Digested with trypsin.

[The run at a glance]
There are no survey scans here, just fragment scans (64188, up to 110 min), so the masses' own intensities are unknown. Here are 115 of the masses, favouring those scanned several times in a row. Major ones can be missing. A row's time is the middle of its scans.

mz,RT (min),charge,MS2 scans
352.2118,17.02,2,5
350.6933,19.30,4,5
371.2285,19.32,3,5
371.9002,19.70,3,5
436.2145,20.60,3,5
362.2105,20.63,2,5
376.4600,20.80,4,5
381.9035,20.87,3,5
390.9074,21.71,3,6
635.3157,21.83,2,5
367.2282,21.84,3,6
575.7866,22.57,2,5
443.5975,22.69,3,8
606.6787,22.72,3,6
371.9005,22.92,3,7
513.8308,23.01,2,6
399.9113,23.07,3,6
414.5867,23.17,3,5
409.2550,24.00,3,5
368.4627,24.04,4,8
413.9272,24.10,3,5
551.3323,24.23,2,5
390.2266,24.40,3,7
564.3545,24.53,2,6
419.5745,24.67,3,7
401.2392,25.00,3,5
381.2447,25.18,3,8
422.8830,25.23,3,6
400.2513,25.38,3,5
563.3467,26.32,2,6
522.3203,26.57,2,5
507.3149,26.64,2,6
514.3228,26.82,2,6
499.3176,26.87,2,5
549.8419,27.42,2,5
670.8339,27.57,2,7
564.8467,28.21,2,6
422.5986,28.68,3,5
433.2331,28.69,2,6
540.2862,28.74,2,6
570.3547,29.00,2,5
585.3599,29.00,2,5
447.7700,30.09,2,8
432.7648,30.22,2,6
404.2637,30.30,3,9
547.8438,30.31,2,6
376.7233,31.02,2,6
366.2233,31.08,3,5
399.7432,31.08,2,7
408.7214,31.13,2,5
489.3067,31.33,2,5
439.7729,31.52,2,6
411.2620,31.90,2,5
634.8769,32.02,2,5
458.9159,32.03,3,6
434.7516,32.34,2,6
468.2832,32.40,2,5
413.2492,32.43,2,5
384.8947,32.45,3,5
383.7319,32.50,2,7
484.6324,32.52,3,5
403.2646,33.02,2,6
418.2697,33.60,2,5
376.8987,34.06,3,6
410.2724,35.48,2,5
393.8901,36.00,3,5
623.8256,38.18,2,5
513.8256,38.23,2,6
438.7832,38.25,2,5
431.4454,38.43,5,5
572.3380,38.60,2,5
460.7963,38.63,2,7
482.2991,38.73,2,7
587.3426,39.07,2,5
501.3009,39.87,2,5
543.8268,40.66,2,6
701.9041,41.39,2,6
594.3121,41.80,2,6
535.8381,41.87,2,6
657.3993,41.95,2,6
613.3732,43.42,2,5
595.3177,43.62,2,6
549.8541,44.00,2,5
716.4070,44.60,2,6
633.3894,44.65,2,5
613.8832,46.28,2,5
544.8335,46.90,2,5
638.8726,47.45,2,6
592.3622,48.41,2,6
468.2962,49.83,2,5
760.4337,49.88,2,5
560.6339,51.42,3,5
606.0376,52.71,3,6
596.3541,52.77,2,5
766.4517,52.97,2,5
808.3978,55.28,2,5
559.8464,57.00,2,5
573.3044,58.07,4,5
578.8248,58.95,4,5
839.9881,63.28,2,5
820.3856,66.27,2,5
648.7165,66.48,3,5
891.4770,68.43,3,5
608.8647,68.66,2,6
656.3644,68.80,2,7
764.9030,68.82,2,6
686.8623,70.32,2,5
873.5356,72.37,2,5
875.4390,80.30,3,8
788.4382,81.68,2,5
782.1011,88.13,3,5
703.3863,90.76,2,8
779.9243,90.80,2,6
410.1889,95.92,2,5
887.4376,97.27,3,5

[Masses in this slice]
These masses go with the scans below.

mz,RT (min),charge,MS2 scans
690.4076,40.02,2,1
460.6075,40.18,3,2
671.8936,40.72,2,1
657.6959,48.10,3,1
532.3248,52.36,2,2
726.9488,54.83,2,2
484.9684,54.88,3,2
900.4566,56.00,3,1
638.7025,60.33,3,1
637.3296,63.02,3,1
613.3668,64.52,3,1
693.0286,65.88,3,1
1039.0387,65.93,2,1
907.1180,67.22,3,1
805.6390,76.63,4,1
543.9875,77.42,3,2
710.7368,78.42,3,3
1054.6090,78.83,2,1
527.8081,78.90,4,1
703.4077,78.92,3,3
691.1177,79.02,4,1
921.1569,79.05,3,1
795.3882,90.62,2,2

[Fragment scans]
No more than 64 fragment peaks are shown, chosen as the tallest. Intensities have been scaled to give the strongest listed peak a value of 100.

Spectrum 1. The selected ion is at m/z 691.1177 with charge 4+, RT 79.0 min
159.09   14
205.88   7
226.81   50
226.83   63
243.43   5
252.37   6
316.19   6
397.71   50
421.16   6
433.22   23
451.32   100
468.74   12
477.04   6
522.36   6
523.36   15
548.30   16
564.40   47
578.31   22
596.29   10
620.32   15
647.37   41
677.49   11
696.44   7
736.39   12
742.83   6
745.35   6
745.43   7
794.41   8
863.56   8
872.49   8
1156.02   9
ID: (+304.21)-DAGVM(+15.99)AASWAQYQAQDALIK(+304.21)
Estimated confidence: probable, 90%
Peak identities: 451.32 (y1), 564.40 (y2), 677.49 (y3), 863.56 (y5), 548.30 (b3), 647.37 (b4), 794.41 (b5), 159.09 (imm. W)

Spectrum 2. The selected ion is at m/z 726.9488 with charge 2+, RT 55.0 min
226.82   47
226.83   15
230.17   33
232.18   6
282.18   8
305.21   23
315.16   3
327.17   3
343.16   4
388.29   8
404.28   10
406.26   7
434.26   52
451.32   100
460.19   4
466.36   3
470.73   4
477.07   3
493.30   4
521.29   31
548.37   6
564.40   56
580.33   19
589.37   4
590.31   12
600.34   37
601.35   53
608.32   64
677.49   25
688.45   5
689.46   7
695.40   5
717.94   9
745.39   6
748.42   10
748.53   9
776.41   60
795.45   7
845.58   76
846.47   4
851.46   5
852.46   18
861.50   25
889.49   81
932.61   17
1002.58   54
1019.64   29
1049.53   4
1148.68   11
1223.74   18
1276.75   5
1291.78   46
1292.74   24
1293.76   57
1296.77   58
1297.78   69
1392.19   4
ID: (+304.21)-ESSPAIIK(+304.21)
Estimated confidence: secure, 99%
Peak identities: 451.32 (y1), 564.40 (y2), 677.49 (y3), 748.53 (y4), 845.58 (y5), 932.61 (y6), 1019.64 (y7), 434.26 (b1), 521.29 (b2), 608.32 (b3), 776.41 (b5), 889.49 (b6), 1002.58 (b7), 590.31 (b3-H2O), 406.26 (a1), 493.30 (a2), 580.33 (a3), 748.42 (a5), 861.50 (a6), 717.94 (precursor-H2O 2+), 282.18 (internal PAI), 343.16 (internal SSPA), 305.21 (whole tag)

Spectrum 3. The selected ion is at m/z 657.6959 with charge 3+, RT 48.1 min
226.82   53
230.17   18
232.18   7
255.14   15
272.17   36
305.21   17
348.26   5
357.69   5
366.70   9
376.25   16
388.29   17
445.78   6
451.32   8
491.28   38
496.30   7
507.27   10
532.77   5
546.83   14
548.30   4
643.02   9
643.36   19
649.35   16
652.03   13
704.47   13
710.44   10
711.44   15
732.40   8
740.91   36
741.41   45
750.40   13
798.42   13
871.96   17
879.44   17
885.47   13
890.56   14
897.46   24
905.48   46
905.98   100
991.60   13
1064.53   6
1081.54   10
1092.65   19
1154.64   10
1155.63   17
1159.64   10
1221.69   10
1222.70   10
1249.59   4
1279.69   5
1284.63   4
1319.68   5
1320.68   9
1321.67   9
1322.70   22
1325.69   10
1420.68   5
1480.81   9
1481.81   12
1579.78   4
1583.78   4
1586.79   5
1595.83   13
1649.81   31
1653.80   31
ID: (+304.21)-ADGTTETTWK(+304.21)PR
Estimated confidence: secure, 99%
Peak identities: 272.17 (y2), 704.47 (y3), 890.56 (y4), 445.78 (y4 2+), 991.60 (y5), 496.30 (y5 2+), 1092.65 (y6), 546.83 (y6 2+), 1221.69 (y7), 1480.81 (y10), 740.91 (y10 2+), 1595.83 (y11), 798.42 (y11 2+), 376.25 (b1), 491.28 (b2), 548.30 (b3), 649.35 (b4), 750.40 (b5), 879.44 (b6), 1081.54 (b8), 255.14 (y2-NH3), 1249.59 (b9-H2O), 348.26 (a1), 652.03 (precursor-NH3 3+), 305.21 (whole tag), 741.41 (y10 2+ M+1), 1222.70 (y7 M+1), 1481.81 (y10 M+1)

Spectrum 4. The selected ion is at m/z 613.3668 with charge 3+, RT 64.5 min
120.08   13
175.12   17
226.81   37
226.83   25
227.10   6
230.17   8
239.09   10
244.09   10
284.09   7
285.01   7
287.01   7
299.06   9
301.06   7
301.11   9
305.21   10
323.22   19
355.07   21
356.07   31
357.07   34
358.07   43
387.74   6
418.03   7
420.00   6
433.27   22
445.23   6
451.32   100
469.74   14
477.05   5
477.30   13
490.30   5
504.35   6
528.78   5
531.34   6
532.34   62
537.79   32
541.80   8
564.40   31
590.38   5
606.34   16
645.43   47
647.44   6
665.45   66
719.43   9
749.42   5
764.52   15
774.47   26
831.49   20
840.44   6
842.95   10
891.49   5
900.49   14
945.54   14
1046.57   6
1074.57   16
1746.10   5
ID: (+304.21)-QVLEGNEVTLK(+304.21)
Estimated confidence: secure, 99%
Peak identities: 451.32 (y1), 564.40 (y2), 665.45 (y3), 764.52 (y4), 433.27 (b1), 532.34 (b2), 645.43 (b3), 774.47 (b4), 831.49 (b5), 945.54 (b6), 1074.57 (b7), 647.44 (y3-H2O), 504.35 (a2), 244.09 (internal NE), 301.11 (internal EGN), 305.21 (whole tag)

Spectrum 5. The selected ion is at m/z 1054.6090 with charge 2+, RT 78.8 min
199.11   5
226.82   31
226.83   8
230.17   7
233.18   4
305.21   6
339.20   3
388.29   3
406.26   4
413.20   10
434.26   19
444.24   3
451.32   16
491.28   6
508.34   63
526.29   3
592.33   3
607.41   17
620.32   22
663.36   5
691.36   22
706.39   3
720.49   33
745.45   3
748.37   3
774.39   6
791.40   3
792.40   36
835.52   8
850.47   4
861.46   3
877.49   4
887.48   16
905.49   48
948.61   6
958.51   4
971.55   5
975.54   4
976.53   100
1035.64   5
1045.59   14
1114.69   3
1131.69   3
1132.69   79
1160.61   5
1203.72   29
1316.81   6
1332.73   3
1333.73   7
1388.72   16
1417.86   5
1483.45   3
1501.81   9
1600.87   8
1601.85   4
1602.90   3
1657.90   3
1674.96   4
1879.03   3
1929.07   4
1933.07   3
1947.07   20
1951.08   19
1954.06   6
ID: (+304.21)-EGEATLAPSLDLVGK(+304.21)
Estimated confidence: secure, 99%
Peak identities: 451.32 (y1), 508.34 (y2), 607.41 (y3), 720.49 (y4), 835.52 (y5), 948.61 (y6), 1035.64 (y7), 1132.69 (y8), 1203.72 (y9), 1316.81 (y10), 1417.86 (y11), 1674.96 (y14), 434.26 (b1), 491.28 (b2), 620.32 (b3), 691.36 (b4), 792.40 (b5), 905.49 (b6), 976.53 (b7), 1160.61 (b9), 1388.72 (b11), 1501.81 (b12), 1600.87 (b13), 1657.90 (b14), 1114.69 (y8-H2O), 774.39 (b5-H2O), 887.48 (b6-H2O), 958.51 (b7-H2O), 406.26 (a1), 592.33 (a3), 663.36 (a4), 877.49 (a6), 1045.59 (precursor-H2O 2+), 413.20 (internal PSLD), 526.29 (internal PSLDL), 305.21 (whole tag)

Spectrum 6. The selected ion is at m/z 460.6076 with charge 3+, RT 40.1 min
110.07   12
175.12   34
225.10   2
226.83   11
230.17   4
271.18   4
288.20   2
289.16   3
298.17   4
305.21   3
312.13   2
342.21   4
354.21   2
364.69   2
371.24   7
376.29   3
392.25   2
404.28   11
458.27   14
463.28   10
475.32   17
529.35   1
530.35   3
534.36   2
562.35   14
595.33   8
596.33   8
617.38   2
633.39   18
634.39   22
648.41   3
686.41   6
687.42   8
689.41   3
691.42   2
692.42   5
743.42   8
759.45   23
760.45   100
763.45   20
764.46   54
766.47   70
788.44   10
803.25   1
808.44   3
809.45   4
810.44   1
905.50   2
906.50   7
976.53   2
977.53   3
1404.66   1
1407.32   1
ID: (+304.21)-VAPGGVHSPVR
Estimated confidence: secure, 99%
Peak identities: 175.12 (y1), 371.24 (y3), 458.27 (y4), 595.33 (y5), 298.17 (y5 2+), 808.44 (y8), 905.50 (y9), 976.53 (y10), 404.28 (b1), 475.32 (b2), 686.41 (b5), 354.21 (y3-NH3), 289.16 (y5-H2O 2+), 376.29 (a1), 110.07 (imm. H), 305.21 (whole tag)

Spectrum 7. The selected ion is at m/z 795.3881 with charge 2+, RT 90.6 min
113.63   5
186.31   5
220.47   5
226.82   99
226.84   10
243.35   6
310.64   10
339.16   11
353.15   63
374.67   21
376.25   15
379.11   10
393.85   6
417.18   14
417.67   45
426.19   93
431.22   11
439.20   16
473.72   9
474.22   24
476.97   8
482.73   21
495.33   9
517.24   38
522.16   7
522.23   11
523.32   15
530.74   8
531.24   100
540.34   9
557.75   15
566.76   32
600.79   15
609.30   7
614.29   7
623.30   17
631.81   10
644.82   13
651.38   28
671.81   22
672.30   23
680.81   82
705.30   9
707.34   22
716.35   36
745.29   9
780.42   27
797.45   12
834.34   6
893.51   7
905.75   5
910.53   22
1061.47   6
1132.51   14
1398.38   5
ID: none found

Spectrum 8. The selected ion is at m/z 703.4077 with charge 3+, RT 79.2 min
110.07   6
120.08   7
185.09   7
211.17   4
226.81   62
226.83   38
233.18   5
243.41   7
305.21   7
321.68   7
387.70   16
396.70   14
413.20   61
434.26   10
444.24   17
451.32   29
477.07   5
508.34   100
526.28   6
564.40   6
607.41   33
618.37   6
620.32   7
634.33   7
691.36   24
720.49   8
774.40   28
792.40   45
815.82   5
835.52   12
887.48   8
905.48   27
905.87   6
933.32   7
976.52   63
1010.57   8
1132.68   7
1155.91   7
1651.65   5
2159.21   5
Same neutral mass as scan 5, at another charge and at about the same time. Recurring here: that scan's b6, b7, y1, y2, y3, y4, y5 and y8.
ID: (+304.21)-EGEATLAPSLDLVGK(+304.21)
Estimated confidence: secure, 99%
Peak identities: 451.32 (y1), 508.34 (y2), 607.41 (y3), 720.49 (y4), 835.52 (y5), 1132.68 (y8), 434.26 (b1), 620.32 (b3), 691.36 (b4), 792.40 (b5), 905.48 (b6), 976.52 (b7), 774.40 (b5-H2O), 887.48 (b6-H2O), 185.09 (internal PS), 413.20 (internal PSLD), 526.28 (internal PSLDL), 305.21 (whole tag)

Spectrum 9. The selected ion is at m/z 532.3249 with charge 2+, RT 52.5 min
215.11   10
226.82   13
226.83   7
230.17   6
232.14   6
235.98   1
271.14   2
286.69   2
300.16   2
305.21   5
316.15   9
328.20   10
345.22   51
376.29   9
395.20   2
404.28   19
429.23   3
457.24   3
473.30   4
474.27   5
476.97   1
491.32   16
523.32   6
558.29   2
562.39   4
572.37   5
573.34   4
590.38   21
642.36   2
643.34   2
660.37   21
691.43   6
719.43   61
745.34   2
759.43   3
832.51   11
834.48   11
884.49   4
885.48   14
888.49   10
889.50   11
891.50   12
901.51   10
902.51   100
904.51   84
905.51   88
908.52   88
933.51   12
ID: (+304.21)-VSVELGR
Estimated confidence: probable, 95%
Peak identities: 232.14 (y2), 345.22 (y3), 474.27 (y4), 573.34 (y5), 660.37 (y6), 404.28 (b1), 491.32 (b2), 590.38 (b3), 719.43 (b4), 832.51 (b5), 215.11 (y2-NH3), 328.20 (y3-NH3), 457.24 (y4-NH3), 642.36 (y6-H2O), 643.34 (y6-NH3), 473.30 (b2-H2O), 572.37 (b3-H2O), 376.29 (a1), 562.39 (a3), 691.43 (a4), 523.32 (precursor-H2O 2+), 300.16 (internal ELG), 316.15 (internal SVE), 429.23 (internal SVEL), 305.21 (whole tag)

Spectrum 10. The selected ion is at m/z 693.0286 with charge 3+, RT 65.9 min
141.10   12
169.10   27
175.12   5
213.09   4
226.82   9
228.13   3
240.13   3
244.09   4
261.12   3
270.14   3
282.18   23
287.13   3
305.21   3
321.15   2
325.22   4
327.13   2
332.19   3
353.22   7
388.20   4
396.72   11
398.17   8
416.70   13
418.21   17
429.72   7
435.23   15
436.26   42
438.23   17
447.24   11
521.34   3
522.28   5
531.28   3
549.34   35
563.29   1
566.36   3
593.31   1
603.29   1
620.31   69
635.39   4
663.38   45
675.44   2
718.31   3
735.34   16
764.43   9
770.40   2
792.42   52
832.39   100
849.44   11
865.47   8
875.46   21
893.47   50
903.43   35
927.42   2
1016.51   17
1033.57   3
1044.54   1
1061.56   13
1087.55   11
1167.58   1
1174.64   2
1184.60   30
ID: (+304.21)-MLNETPALAPDGQPYR
Estimated confidence: secure, 99%
Peak identities: 175.12 (y1), 435.23 (y3), 563.29 (y4), 620.31 (y5), 735.34 (y6), 832.39 (y7), 416.70 (y7 2+), 903.43 (y8), 1016.51 (y9), 1087.55 (y10), 1184.60 (y11), 436.26 (b1), 549.34 (b2), 663.38 (b3), 792.42 (b4), 893.47 (b5), 1061.56 (b7), 1174.64 (b8), 321.15 (y2-NH3), 418.21 (y3-NH3), 603.29 (y5-NH3), 718.31 (y6-NH3), 1167.58 (y11-NH3), 875.46 (b5-H2O), 1044.54 (b7-NH3), 521.34 (a2), 635.39 (a3), 764.43 (a4), 865.47 (a5), 1033.57 (a7), 141.10 (internal PA-CO), 169.10 (internal PA), 213.09 (internal PD), 228.13 (internal LN), 244.09 (internal NE), 261.12 (internal PY), 270.14 (internal TPA), 282.18 (internal PAL), 353.22 (internal PALA), 398.17 (internal PDGQ), 305.21 (whole tag)

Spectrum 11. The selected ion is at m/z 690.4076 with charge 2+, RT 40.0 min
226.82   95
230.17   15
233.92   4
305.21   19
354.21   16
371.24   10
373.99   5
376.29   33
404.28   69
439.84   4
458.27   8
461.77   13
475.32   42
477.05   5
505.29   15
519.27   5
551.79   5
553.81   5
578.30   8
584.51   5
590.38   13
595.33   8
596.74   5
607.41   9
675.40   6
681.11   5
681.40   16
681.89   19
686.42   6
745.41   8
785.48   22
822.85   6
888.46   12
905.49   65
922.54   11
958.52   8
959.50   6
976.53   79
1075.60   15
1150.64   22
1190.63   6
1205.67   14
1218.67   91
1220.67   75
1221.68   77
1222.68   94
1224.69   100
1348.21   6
The same neutral mass as scan 6, in a different charge state and at about the same time. The peaks in common include scan 6's b1, b2, b5, y3, y4, y5, y9 and y10.
ID: (+304.21)-VAPGGVHSPVR
Estimated confidence: secure, 99%
Peak identities: 371.24 (y3), 458.27 (y4), 595.33 (y5), 905.49 (y9), 976.53 (y10), 404.28 (b1), 475.32 (b2), 686.42 (b5), 785.48 (b6), 922.54 (b7), 461.77 (b7 2+), 505.29 (b8 2+), 553.81 (b9 2+), 354.21 (y3-NH3), 578.30 (y5-NH3), 888.46 (y9-NH3), 958.52 (y10-H2O), 959.50 (y10-NH3), 376.29 (a1), 681.40 (precursor-H2O 2+), 681.89 (precursor-NH3 2+), 305.21 (whole tag)

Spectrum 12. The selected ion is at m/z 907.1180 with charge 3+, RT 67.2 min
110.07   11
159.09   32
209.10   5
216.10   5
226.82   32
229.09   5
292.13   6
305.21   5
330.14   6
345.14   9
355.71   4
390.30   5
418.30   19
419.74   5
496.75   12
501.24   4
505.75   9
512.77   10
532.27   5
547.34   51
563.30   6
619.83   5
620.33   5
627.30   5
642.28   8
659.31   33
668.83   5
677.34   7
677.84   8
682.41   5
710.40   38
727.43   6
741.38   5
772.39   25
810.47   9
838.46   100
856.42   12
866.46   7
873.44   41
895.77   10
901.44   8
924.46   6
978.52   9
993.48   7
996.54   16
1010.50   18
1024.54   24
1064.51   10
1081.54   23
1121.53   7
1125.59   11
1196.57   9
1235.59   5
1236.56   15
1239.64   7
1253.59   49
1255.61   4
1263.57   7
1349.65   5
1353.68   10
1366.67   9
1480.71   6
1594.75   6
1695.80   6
ID: (+304.21)-LEYQWTNNIGDAHTIGTRPDN
Estimated confidence: secure, 99%
Peak identities: 345.14 (y3), 501.24 (y4), 659.31 (y6), 772.39 (y7), 873.44 (y8), 1010.50 (y9), 505.75 (y9 2+), 1081.54 (y10), 1196.57 (y11), 1253.59 (y12), 627.30 (y12 2+), 1366.67 (y13), 1480.71 (y14), 1594.75 (y15), 1695.80 (y16), 418.30 (b1), 547.34 (b2), 710.40 (b3), 838.46 (b4), 1024.54 (b5), 1125.59 (b6), 1239.64 (b7), 1353.68 (b8), 642.28 (y6-NH3), 856.42 (y8-NH3), 993.48 (y9-NH3), 496.75 (y9-H2O 2+), 1064.51 (y10-NH3), 532.27 (y10-H2O 2+), 1236.56 (y12-NH3), 1349.65 (y13-NH3), 390.30 (a1), 682.41 (a3), 810.47 (a4), 901.44 (precursor-NH3 3+), 209.10 (internal AH), 216.10 (internal TN), 229.09 (internal NN), 292.13 (internal YQ), 330.14 (internal TNN), 110.07 (imm. H), 159.09 (imm. W), 305.21 (whole tag)

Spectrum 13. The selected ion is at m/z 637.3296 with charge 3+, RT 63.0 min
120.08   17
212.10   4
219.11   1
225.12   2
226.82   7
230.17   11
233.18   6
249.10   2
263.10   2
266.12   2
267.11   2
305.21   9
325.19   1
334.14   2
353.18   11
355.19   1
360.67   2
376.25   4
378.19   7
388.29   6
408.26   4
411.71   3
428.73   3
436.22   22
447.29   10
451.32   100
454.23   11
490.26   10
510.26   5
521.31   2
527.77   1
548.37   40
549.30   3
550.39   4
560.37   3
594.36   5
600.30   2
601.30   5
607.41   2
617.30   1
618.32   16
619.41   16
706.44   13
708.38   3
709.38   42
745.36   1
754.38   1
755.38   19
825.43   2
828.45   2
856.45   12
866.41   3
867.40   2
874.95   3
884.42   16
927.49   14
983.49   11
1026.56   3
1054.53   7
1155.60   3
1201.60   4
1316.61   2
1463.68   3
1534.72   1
ID: (+304.21)-AAFDFAVEHQSVER
Estimated confidence: secure, 99%
Peak identities: 490.26 (y4), 618.32 (y5), 755.38 (y6), 378.19 (y6 2+), 884.42 (y7), 983.49 (y8), 1054.53 (y9), 527.77 (y9 2+), 1201.60 (y10), 601.30 (y10 2+), 1316.61 (y11), 1463.68 (y12), 1534.72 (y13), 376.25 (b1), 447.29 (b2), 594.36 (b3), 709.38 (b4), 856.45 (b5), 927.49 (b6), 1026.56 (b7), 1155.60 (b8), 754.38 (b11 2+), 600.30 (y5-H2O), 866.41 (y7-H2O), 828.45 (a5), 219.11 (internal AF), 249.10 (internal EH-H2O), 263.10 (internal FD), 266.12 (internal HQ), 267.11 (internal EH), 334.14 (internal AFD), 120.08 (imm. F), 305.21 (whole tag)

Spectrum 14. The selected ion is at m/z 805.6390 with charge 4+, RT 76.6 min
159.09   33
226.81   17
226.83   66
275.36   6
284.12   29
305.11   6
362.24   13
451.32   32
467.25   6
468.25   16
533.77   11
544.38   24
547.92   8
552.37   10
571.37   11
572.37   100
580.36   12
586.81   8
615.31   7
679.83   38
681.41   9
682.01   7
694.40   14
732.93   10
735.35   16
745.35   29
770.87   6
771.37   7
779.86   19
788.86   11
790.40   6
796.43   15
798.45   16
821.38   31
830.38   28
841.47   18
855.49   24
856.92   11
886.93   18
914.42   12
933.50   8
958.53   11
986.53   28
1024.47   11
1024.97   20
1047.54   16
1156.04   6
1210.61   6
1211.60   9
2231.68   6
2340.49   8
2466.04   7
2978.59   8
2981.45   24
ID: (+304.21)-GPIPEGMWGYDATAMQYNHDETK(+304.21)
Estimated confidence: secure, 99%
Peak identities: 451.32 (y1), 552.37 (y2), 681.41 (y3), 796.43 (y4), 933.50 (y5), 467.25 (y5 2+), 1047.54 (y6), 1210.61 (y7), 735.35 (y9 2+), 770.87 (y10 2+), 856.92 (y12 2+), 914.42 (y13 2+), 1024.47 (y15 2+), 745.35 (y16 3+), 362.24 (b1), 572.37 (b3), 855.49 (b6), 986.53 (b7), 544.38 (a3), 958.53 (a7), 284.12 (internal PEG), 159.09 (imm. W), 771.37 (y10 2+ M+1), 1024.97 (y15 2+ M+1), 1211.60 (y7 M+1)

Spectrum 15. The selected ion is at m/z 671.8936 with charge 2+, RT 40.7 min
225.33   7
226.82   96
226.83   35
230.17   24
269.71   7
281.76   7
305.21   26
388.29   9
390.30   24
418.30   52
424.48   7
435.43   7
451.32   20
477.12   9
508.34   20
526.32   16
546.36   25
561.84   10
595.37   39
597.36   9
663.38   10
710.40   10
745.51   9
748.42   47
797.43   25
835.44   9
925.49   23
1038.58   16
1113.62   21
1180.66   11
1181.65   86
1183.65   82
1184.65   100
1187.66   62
ID: (+304.21)-LQSDSGK(+304.21)
Estimated confidence: secure, 99%
Peak identities: 451.32 (y1), 508.34 (y2), 595.37 (y3), 710.40 (y4), 797.43 (y5), 925.49 (y6), 418.30 (b1), 546.36 (b2), 748.42 (b4), 835.44 (b5), 390.30 (a1), 663.38 (precursor-NH3 2+), 305.21 (whole tag)

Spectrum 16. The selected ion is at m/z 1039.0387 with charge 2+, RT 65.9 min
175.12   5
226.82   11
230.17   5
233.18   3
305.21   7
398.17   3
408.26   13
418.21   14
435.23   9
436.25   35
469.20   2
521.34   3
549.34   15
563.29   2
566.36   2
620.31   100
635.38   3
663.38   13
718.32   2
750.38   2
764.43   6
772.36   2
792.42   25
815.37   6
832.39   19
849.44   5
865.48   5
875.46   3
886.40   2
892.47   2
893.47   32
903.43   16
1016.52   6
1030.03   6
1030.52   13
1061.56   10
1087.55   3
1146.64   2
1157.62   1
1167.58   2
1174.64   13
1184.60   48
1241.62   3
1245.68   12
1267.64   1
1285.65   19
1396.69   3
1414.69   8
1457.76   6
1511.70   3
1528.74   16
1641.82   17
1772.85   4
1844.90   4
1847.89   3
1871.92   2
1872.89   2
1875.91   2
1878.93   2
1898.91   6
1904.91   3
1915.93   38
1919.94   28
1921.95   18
The same neutral mass as scan 10, at another charge and at about the same time. Recurring here: scan 10's y3, y4, y5, y7, y8, y9, y10 and y11.
ID: (+304.21)-MLNETPALAPDGQPYR
Estimated confidence: secure, 99%
Peak identities: 175.12 (y1), 435.23 (y3), 563.29 (y4), 620.31 (y5), 832.39 (y7), 903.43 (y8), 1016.52 (y9), 1087.55 (y10), 1184.60 (y11), 1285.65 (y12), 1414.69 (y13), 1528.74 (y14), 1641.82 (y15), 436.25 (b1), 549.34 (b2), 663.38 (b3), 792.42 (b4), 893.47 (b5), 1061.56 (b7), 1174.64 (b8), 1245.68 (b9), 1457.76 (b11), 418.21 (y3-NH3), 718.32 (y6-NH3), 815.37 (y7-NH3), 886.40 (y8-NH3), 1167.58 (y11-NH3), 1267.64 (y12-H2O), 1396.69 (y13-H2O), 1511.70 (y14-NH3), 875.46 (b5-H2O), 1157.62 (b8-NH3), 408.26 (a1), 521.34 (a2), 635.38 (a3), 764.43 (a4), 865.48 (a5), 1146.64 (a8), 1030.03 (precursor-H2O 2+), 1030.52 (precursor-NH3 2+), 398.17 (internal PDGQ), 305.21 (whole tag)

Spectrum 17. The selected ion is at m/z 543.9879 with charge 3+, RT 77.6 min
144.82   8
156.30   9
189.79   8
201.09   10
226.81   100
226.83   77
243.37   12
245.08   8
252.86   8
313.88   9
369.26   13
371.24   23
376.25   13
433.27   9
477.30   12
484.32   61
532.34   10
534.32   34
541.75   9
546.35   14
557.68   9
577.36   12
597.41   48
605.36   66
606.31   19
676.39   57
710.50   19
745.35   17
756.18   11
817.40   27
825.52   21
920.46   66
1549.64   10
ID: (+304.21)-ATGAAEDLLIVRP
Estimated confidence: secure, 99%
Peak identities: 371.24 (y3), 484.32 (y4), 597.41 (y5), 710.50 (y6), 825.52 (y7), 376.25 (b1), 477.30 (b2), 534.32 (b3), 605.36 (b4), 676.39 (b5), 920.46 (b7), 577.36 (a4), 201.09 (internal AE), 245.08 (internal ED), 369.26 (internal IVR)

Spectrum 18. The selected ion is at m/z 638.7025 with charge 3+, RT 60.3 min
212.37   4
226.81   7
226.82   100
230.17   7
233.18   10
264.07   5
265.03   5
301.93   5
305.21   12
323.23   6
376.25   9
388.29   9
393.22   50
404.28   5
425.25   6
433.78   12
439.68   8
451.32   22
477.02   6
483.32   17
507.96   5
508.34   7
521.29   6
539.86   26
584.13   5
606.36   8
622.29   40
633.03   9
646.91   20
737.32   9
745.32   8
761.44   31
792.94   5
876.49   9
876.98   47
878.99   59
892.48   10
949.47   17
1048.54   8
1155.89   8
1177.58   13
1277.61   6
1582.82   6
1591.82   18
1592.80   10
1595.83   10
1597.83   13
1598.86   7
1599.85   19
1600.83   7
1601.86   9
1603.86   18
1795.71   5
ID: (+304.21)-K(+304.21)EVLVDNDFAR
Estimated confidence: secure, 99%
Peak identities: 393.22 (y3), 622.29 (y5), 737.32 (y6), 949.47 (y8), 1048.54 (y9), 1177.58 (y10), 433.78 (b2 2+), 483.32 (b3 2+), 539.86 (b4 2+), 646.91 (b6 2+), 761.44 (b8 2+), 633.03 (precursor-NH3 3+), 305.21 (whole tag)

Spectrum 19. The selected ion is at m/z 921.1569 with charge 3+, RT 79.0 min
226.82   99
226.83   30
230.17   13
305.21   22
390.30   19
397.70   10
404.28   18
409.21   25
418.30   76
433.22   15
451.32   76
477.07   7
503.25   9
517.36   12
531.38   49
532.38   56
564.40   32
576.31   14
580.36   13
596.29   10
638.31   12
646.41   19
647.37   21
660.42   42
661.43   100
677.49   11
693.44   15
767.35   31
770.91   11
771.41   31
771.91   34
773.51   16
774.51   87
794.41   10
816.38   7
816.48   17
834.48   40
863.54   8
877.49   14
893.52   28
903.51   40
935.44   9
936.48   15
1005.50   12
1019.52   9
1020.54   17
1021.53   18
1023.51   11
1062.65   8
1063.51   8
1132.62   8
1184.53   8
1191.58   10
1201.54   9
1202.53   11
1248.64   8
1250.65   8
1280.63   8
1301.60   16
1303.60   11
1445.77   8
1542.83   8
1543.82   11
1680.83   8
Same neutral mass as scan 1, at another charge and at about the same time. Recurring here: that scan's b4, b5, y1, y2 and y3.
ID: (+304.21)-DAGVM(+15.99)AASWAQYQAQDALIK(+304.21)
Estimated confidence: secure, 99%
Peak identities: 451.32 (y1), 564.40 (y2), 677.49 (y3), 1062.65 (y7), 647.37 (b4), 794.41 (b5), 936.48 (b7), 1023.51 (b8), 1280.63 (b10), 1005.50 (b8-H2O), 1191.58 (b9-H2O), 305.21 (whole tag)

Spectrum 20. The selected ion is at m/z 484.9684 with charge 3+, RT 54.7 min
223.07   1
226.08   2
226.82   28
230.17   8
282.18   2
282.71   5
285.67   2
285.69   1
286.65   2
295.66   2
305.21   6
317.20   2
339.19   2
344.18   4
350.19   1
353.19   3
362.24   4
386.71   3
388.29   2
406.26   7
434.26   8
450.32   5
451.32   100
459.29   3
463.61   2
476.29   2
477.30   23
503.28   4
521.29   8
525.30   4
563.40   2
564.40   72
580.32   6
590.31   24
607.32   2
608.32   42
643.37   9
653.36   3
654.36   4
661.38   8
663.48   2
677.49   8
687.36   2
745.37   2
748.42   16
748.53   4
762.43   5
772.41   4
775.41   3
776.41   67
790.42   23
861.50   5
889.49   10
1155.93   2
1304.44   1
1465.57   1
The same neutral mass as scan 2, in a different charge state and at about the same time. The peaks in common include scan 2's b2, b3, b5, b6, y1, y2, y3 and y4.
ID: (+304.21)-ESSPAIIK(+304.21)
Estimated confidence: secure, 99%
Peak identities: 451.32 (y1), 564.40 (y2), 282.71 (y2 2+), 677.49 (y3), 748.53 (y4), 434.26 (b1), 521.29 (b2), 608.32 (b3), 776.41 (b5), 889.49 (b6), 503.28 (b2-H2O), 590.31 (b3-H2O), 687.36 (b4-H2O), 406.26 (a1), 580.32 (a3), 748.42 (a5), 861.50 (a6), 282.18 (internal PAI), 305.21 (whole tag)

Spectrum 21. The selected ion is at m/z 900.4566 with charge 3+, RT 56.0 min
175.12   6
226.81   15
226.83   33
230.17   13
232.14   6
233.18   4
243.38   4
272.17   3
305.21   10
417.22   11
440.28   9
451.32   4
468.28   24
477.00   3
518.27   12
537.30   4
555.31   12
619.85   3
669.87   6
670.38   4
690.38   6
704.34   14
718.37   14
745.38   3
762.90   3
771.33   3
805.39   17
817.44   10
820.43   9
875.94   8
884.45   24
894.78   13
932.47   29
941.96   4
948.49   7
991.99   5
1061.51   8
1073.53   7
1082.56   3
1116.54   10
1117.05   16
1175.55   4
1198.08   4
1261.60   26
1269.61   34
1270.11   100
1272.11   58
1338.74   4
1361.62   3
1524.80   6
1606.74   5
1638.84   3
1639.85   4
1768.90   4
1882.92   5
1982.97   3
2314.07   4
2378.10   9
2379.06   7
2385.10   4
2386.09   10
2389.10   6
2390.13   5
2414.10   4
ID: (+304.21)-YSYVDENGETK(+304.21)TWTGQGR
Estimated confidence: secure, 99%
Peak identities: 175.12 (y1), 232.14 (y2), 417.22 (y4), 518.27 (y5), 704.34 (y6), 805.39 (y7), 1338.74 (y9), 669.87 (y9 2+), 1524.80 (y11), 762.90 (y11 2+), 1638.84 (y12), 884.45 (y13 2+), 1882.92 (y14), 941.96 (y14 2+), 1116.54 (y17 2+), 468.28 (b1), 555.31 (b2), 718.37 (b3), 817.44 (b4), 932.47 (b5), 1061.51 (b6), 1175.55 (b7), 1361.62 (b9), 875.94 (y13-NH3 2+), 537.30 (b2-H2O), 440.28 (a1), 690.38 (a3), 894.78 (precursor-NH3 3+), 305.21 (whole tag), 1117.05 (y17 2+ M+1), 1639.85 (y12 M+1)

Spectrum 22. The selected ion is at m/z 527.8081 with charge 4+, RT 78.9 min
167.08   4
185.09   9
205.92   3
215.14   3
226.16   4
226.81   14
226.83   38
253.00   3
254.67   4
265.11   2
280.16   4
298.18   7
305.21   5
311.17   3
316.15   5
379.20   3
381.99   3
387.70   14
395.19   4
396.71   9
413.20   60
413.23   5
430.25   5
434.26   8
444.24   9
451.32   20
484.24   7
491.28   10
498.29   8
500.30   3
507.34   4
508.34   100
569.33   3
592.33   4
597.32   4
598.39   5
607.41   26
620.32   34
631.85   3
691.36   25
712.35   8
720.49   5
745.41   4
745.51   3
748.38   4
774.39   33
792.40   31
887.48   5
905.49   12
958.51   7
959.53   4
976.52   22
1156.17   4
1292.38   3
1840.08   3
Same neutral mass as scan 5, at another charge and at about the same time. Shared peaks include that scan's b4, b5, b6, b7, y1, y2, y3 and y4.
ID: (+304.21)-EGEATLAPSLDLVGK(+304.21)
Estimated confidence: secure, 99%
Peak identities: 451.32 (y1), 226.16 (y1 2+), 508.34 (y2), 254.67 (y2 2+), 607.41 (y3), 720.49 (y4), 434.26 (b1), 491.28 (b2), 620.32 (b3), 691.36 (b4), 792.40 (b5), 905.49 (b6), 976.52 (b7), 774.39 (b5-H2O), 887.48 (b6-H2O), 958.51 (b7-H2O), 592.33 (a3), 167.08 (internal PS-H2O), 185.09 (internal PS), 215.14 (internal TL), 280.16 (internal PSL-H2O), 298.18 (internal PSL), 316.15 (internal SLD), 413.20 (internal PSLD), 305.21 (whole tag)

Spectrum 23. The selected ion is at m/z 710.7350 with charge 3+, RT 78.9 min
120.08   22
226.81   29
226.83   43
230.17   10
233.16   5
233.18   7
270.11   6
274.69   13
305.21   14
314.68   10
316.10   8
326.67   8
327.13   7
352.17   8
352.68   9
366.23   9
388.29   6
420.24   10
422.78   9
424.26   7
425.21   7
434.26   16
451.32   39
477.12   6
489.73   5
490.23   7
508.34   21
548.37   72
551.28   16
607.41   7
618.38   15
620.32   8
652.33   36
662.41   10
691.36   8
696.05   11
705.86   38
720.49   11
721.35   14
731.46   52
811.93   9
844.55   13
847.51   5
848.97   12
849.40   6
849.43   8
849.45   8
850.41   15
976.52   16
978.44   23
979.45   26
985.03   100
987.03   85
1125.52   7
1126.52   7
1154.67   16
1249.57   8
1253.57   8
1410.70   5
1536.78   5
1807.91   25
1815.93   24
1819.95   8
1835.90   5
ID: (+304.21)-EGEATLAPSLDLVGK(+304.21) with a sodium ion in place of a proton (+21.982 Da); the site is not settled
Estimated confidence: uncertain, 40%
Peak identities: 451.32 (y1), 508.34 (y2), 607.41 (y3), 720.49 (y4), 1154.67 (y8), 848.97 (y14 2+), 434.26 (b1), 620.32 (b3), 691.36 (b4), 976.52 (b7), 1410.70 (b11), 305.21 (whole tag)

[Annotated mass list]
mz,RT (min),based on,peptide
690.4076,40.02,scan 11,(+304.21)-VAPGGVHSPVR
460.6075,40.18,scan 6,(+304.21)-VAPGGVHSPVR
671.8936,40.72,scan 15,(+304.21)-LQSDSGK(+304.21)
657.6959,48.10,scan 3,(+304.21)-ADGTTETTWK(+304.21)PR
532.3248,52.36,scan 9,(+304.21)-VSVELGR
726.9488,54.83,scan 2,(+304.21)-ESSPAIIK(+304.21)
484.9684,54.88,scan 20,(+304.21)-ESSPAIIK(+304.21)
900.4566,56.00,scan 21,(+304.21)-YSYVDENGETK(+304.21)TWTGQGR
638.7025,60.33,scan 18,(+304.21)-K(+304.21)EVLVDNDFAR
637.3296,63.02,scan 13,(+304.21)-AAFDFAVEHQSVER
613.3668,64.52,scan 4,(+304.21)-QVLEGNEVTLK(+304.21)
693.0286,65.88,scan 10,(+304.21)-MLNETPALAPDGQPYR
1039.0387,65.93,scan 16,(+304.21)-MLNETPALAPDGQPYR
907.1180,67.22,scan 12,(+304.21)-LEYQWTNNIGDAHTIGTRPDN
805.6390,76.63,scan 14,(+304.21)-GPIPEGMWGYDATAMQYNHDETK(+304.21)
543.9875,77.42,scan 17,(+304.21)-ATGAAEDLLIVRP
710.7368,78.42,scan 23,(+304.21)-EGEATLAPSLDLVGK(+304.21) with a sodium ion in place of a proton (+21.982 Da); the site is not settled (only a guess)
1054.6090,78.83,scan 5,(+304.21)-EGEATLAPSLDLVGK(+304.21)
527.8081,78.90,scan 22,(+304.21)-EGEATLAPSLDLVGK(+304.21)
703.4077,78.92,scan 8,(+304.21)-EGEATLAPSLDLVGK(+304.21)
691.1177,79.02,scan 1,(+304.21)-DAGVM(+15.99)AASWAQYQAQDALIK(+304.21)
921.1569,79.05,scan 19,(+304.21)-DAGVM(+15.99)AASWAQYQAQDALIK(+304.21)
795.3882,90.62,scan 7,unlabelled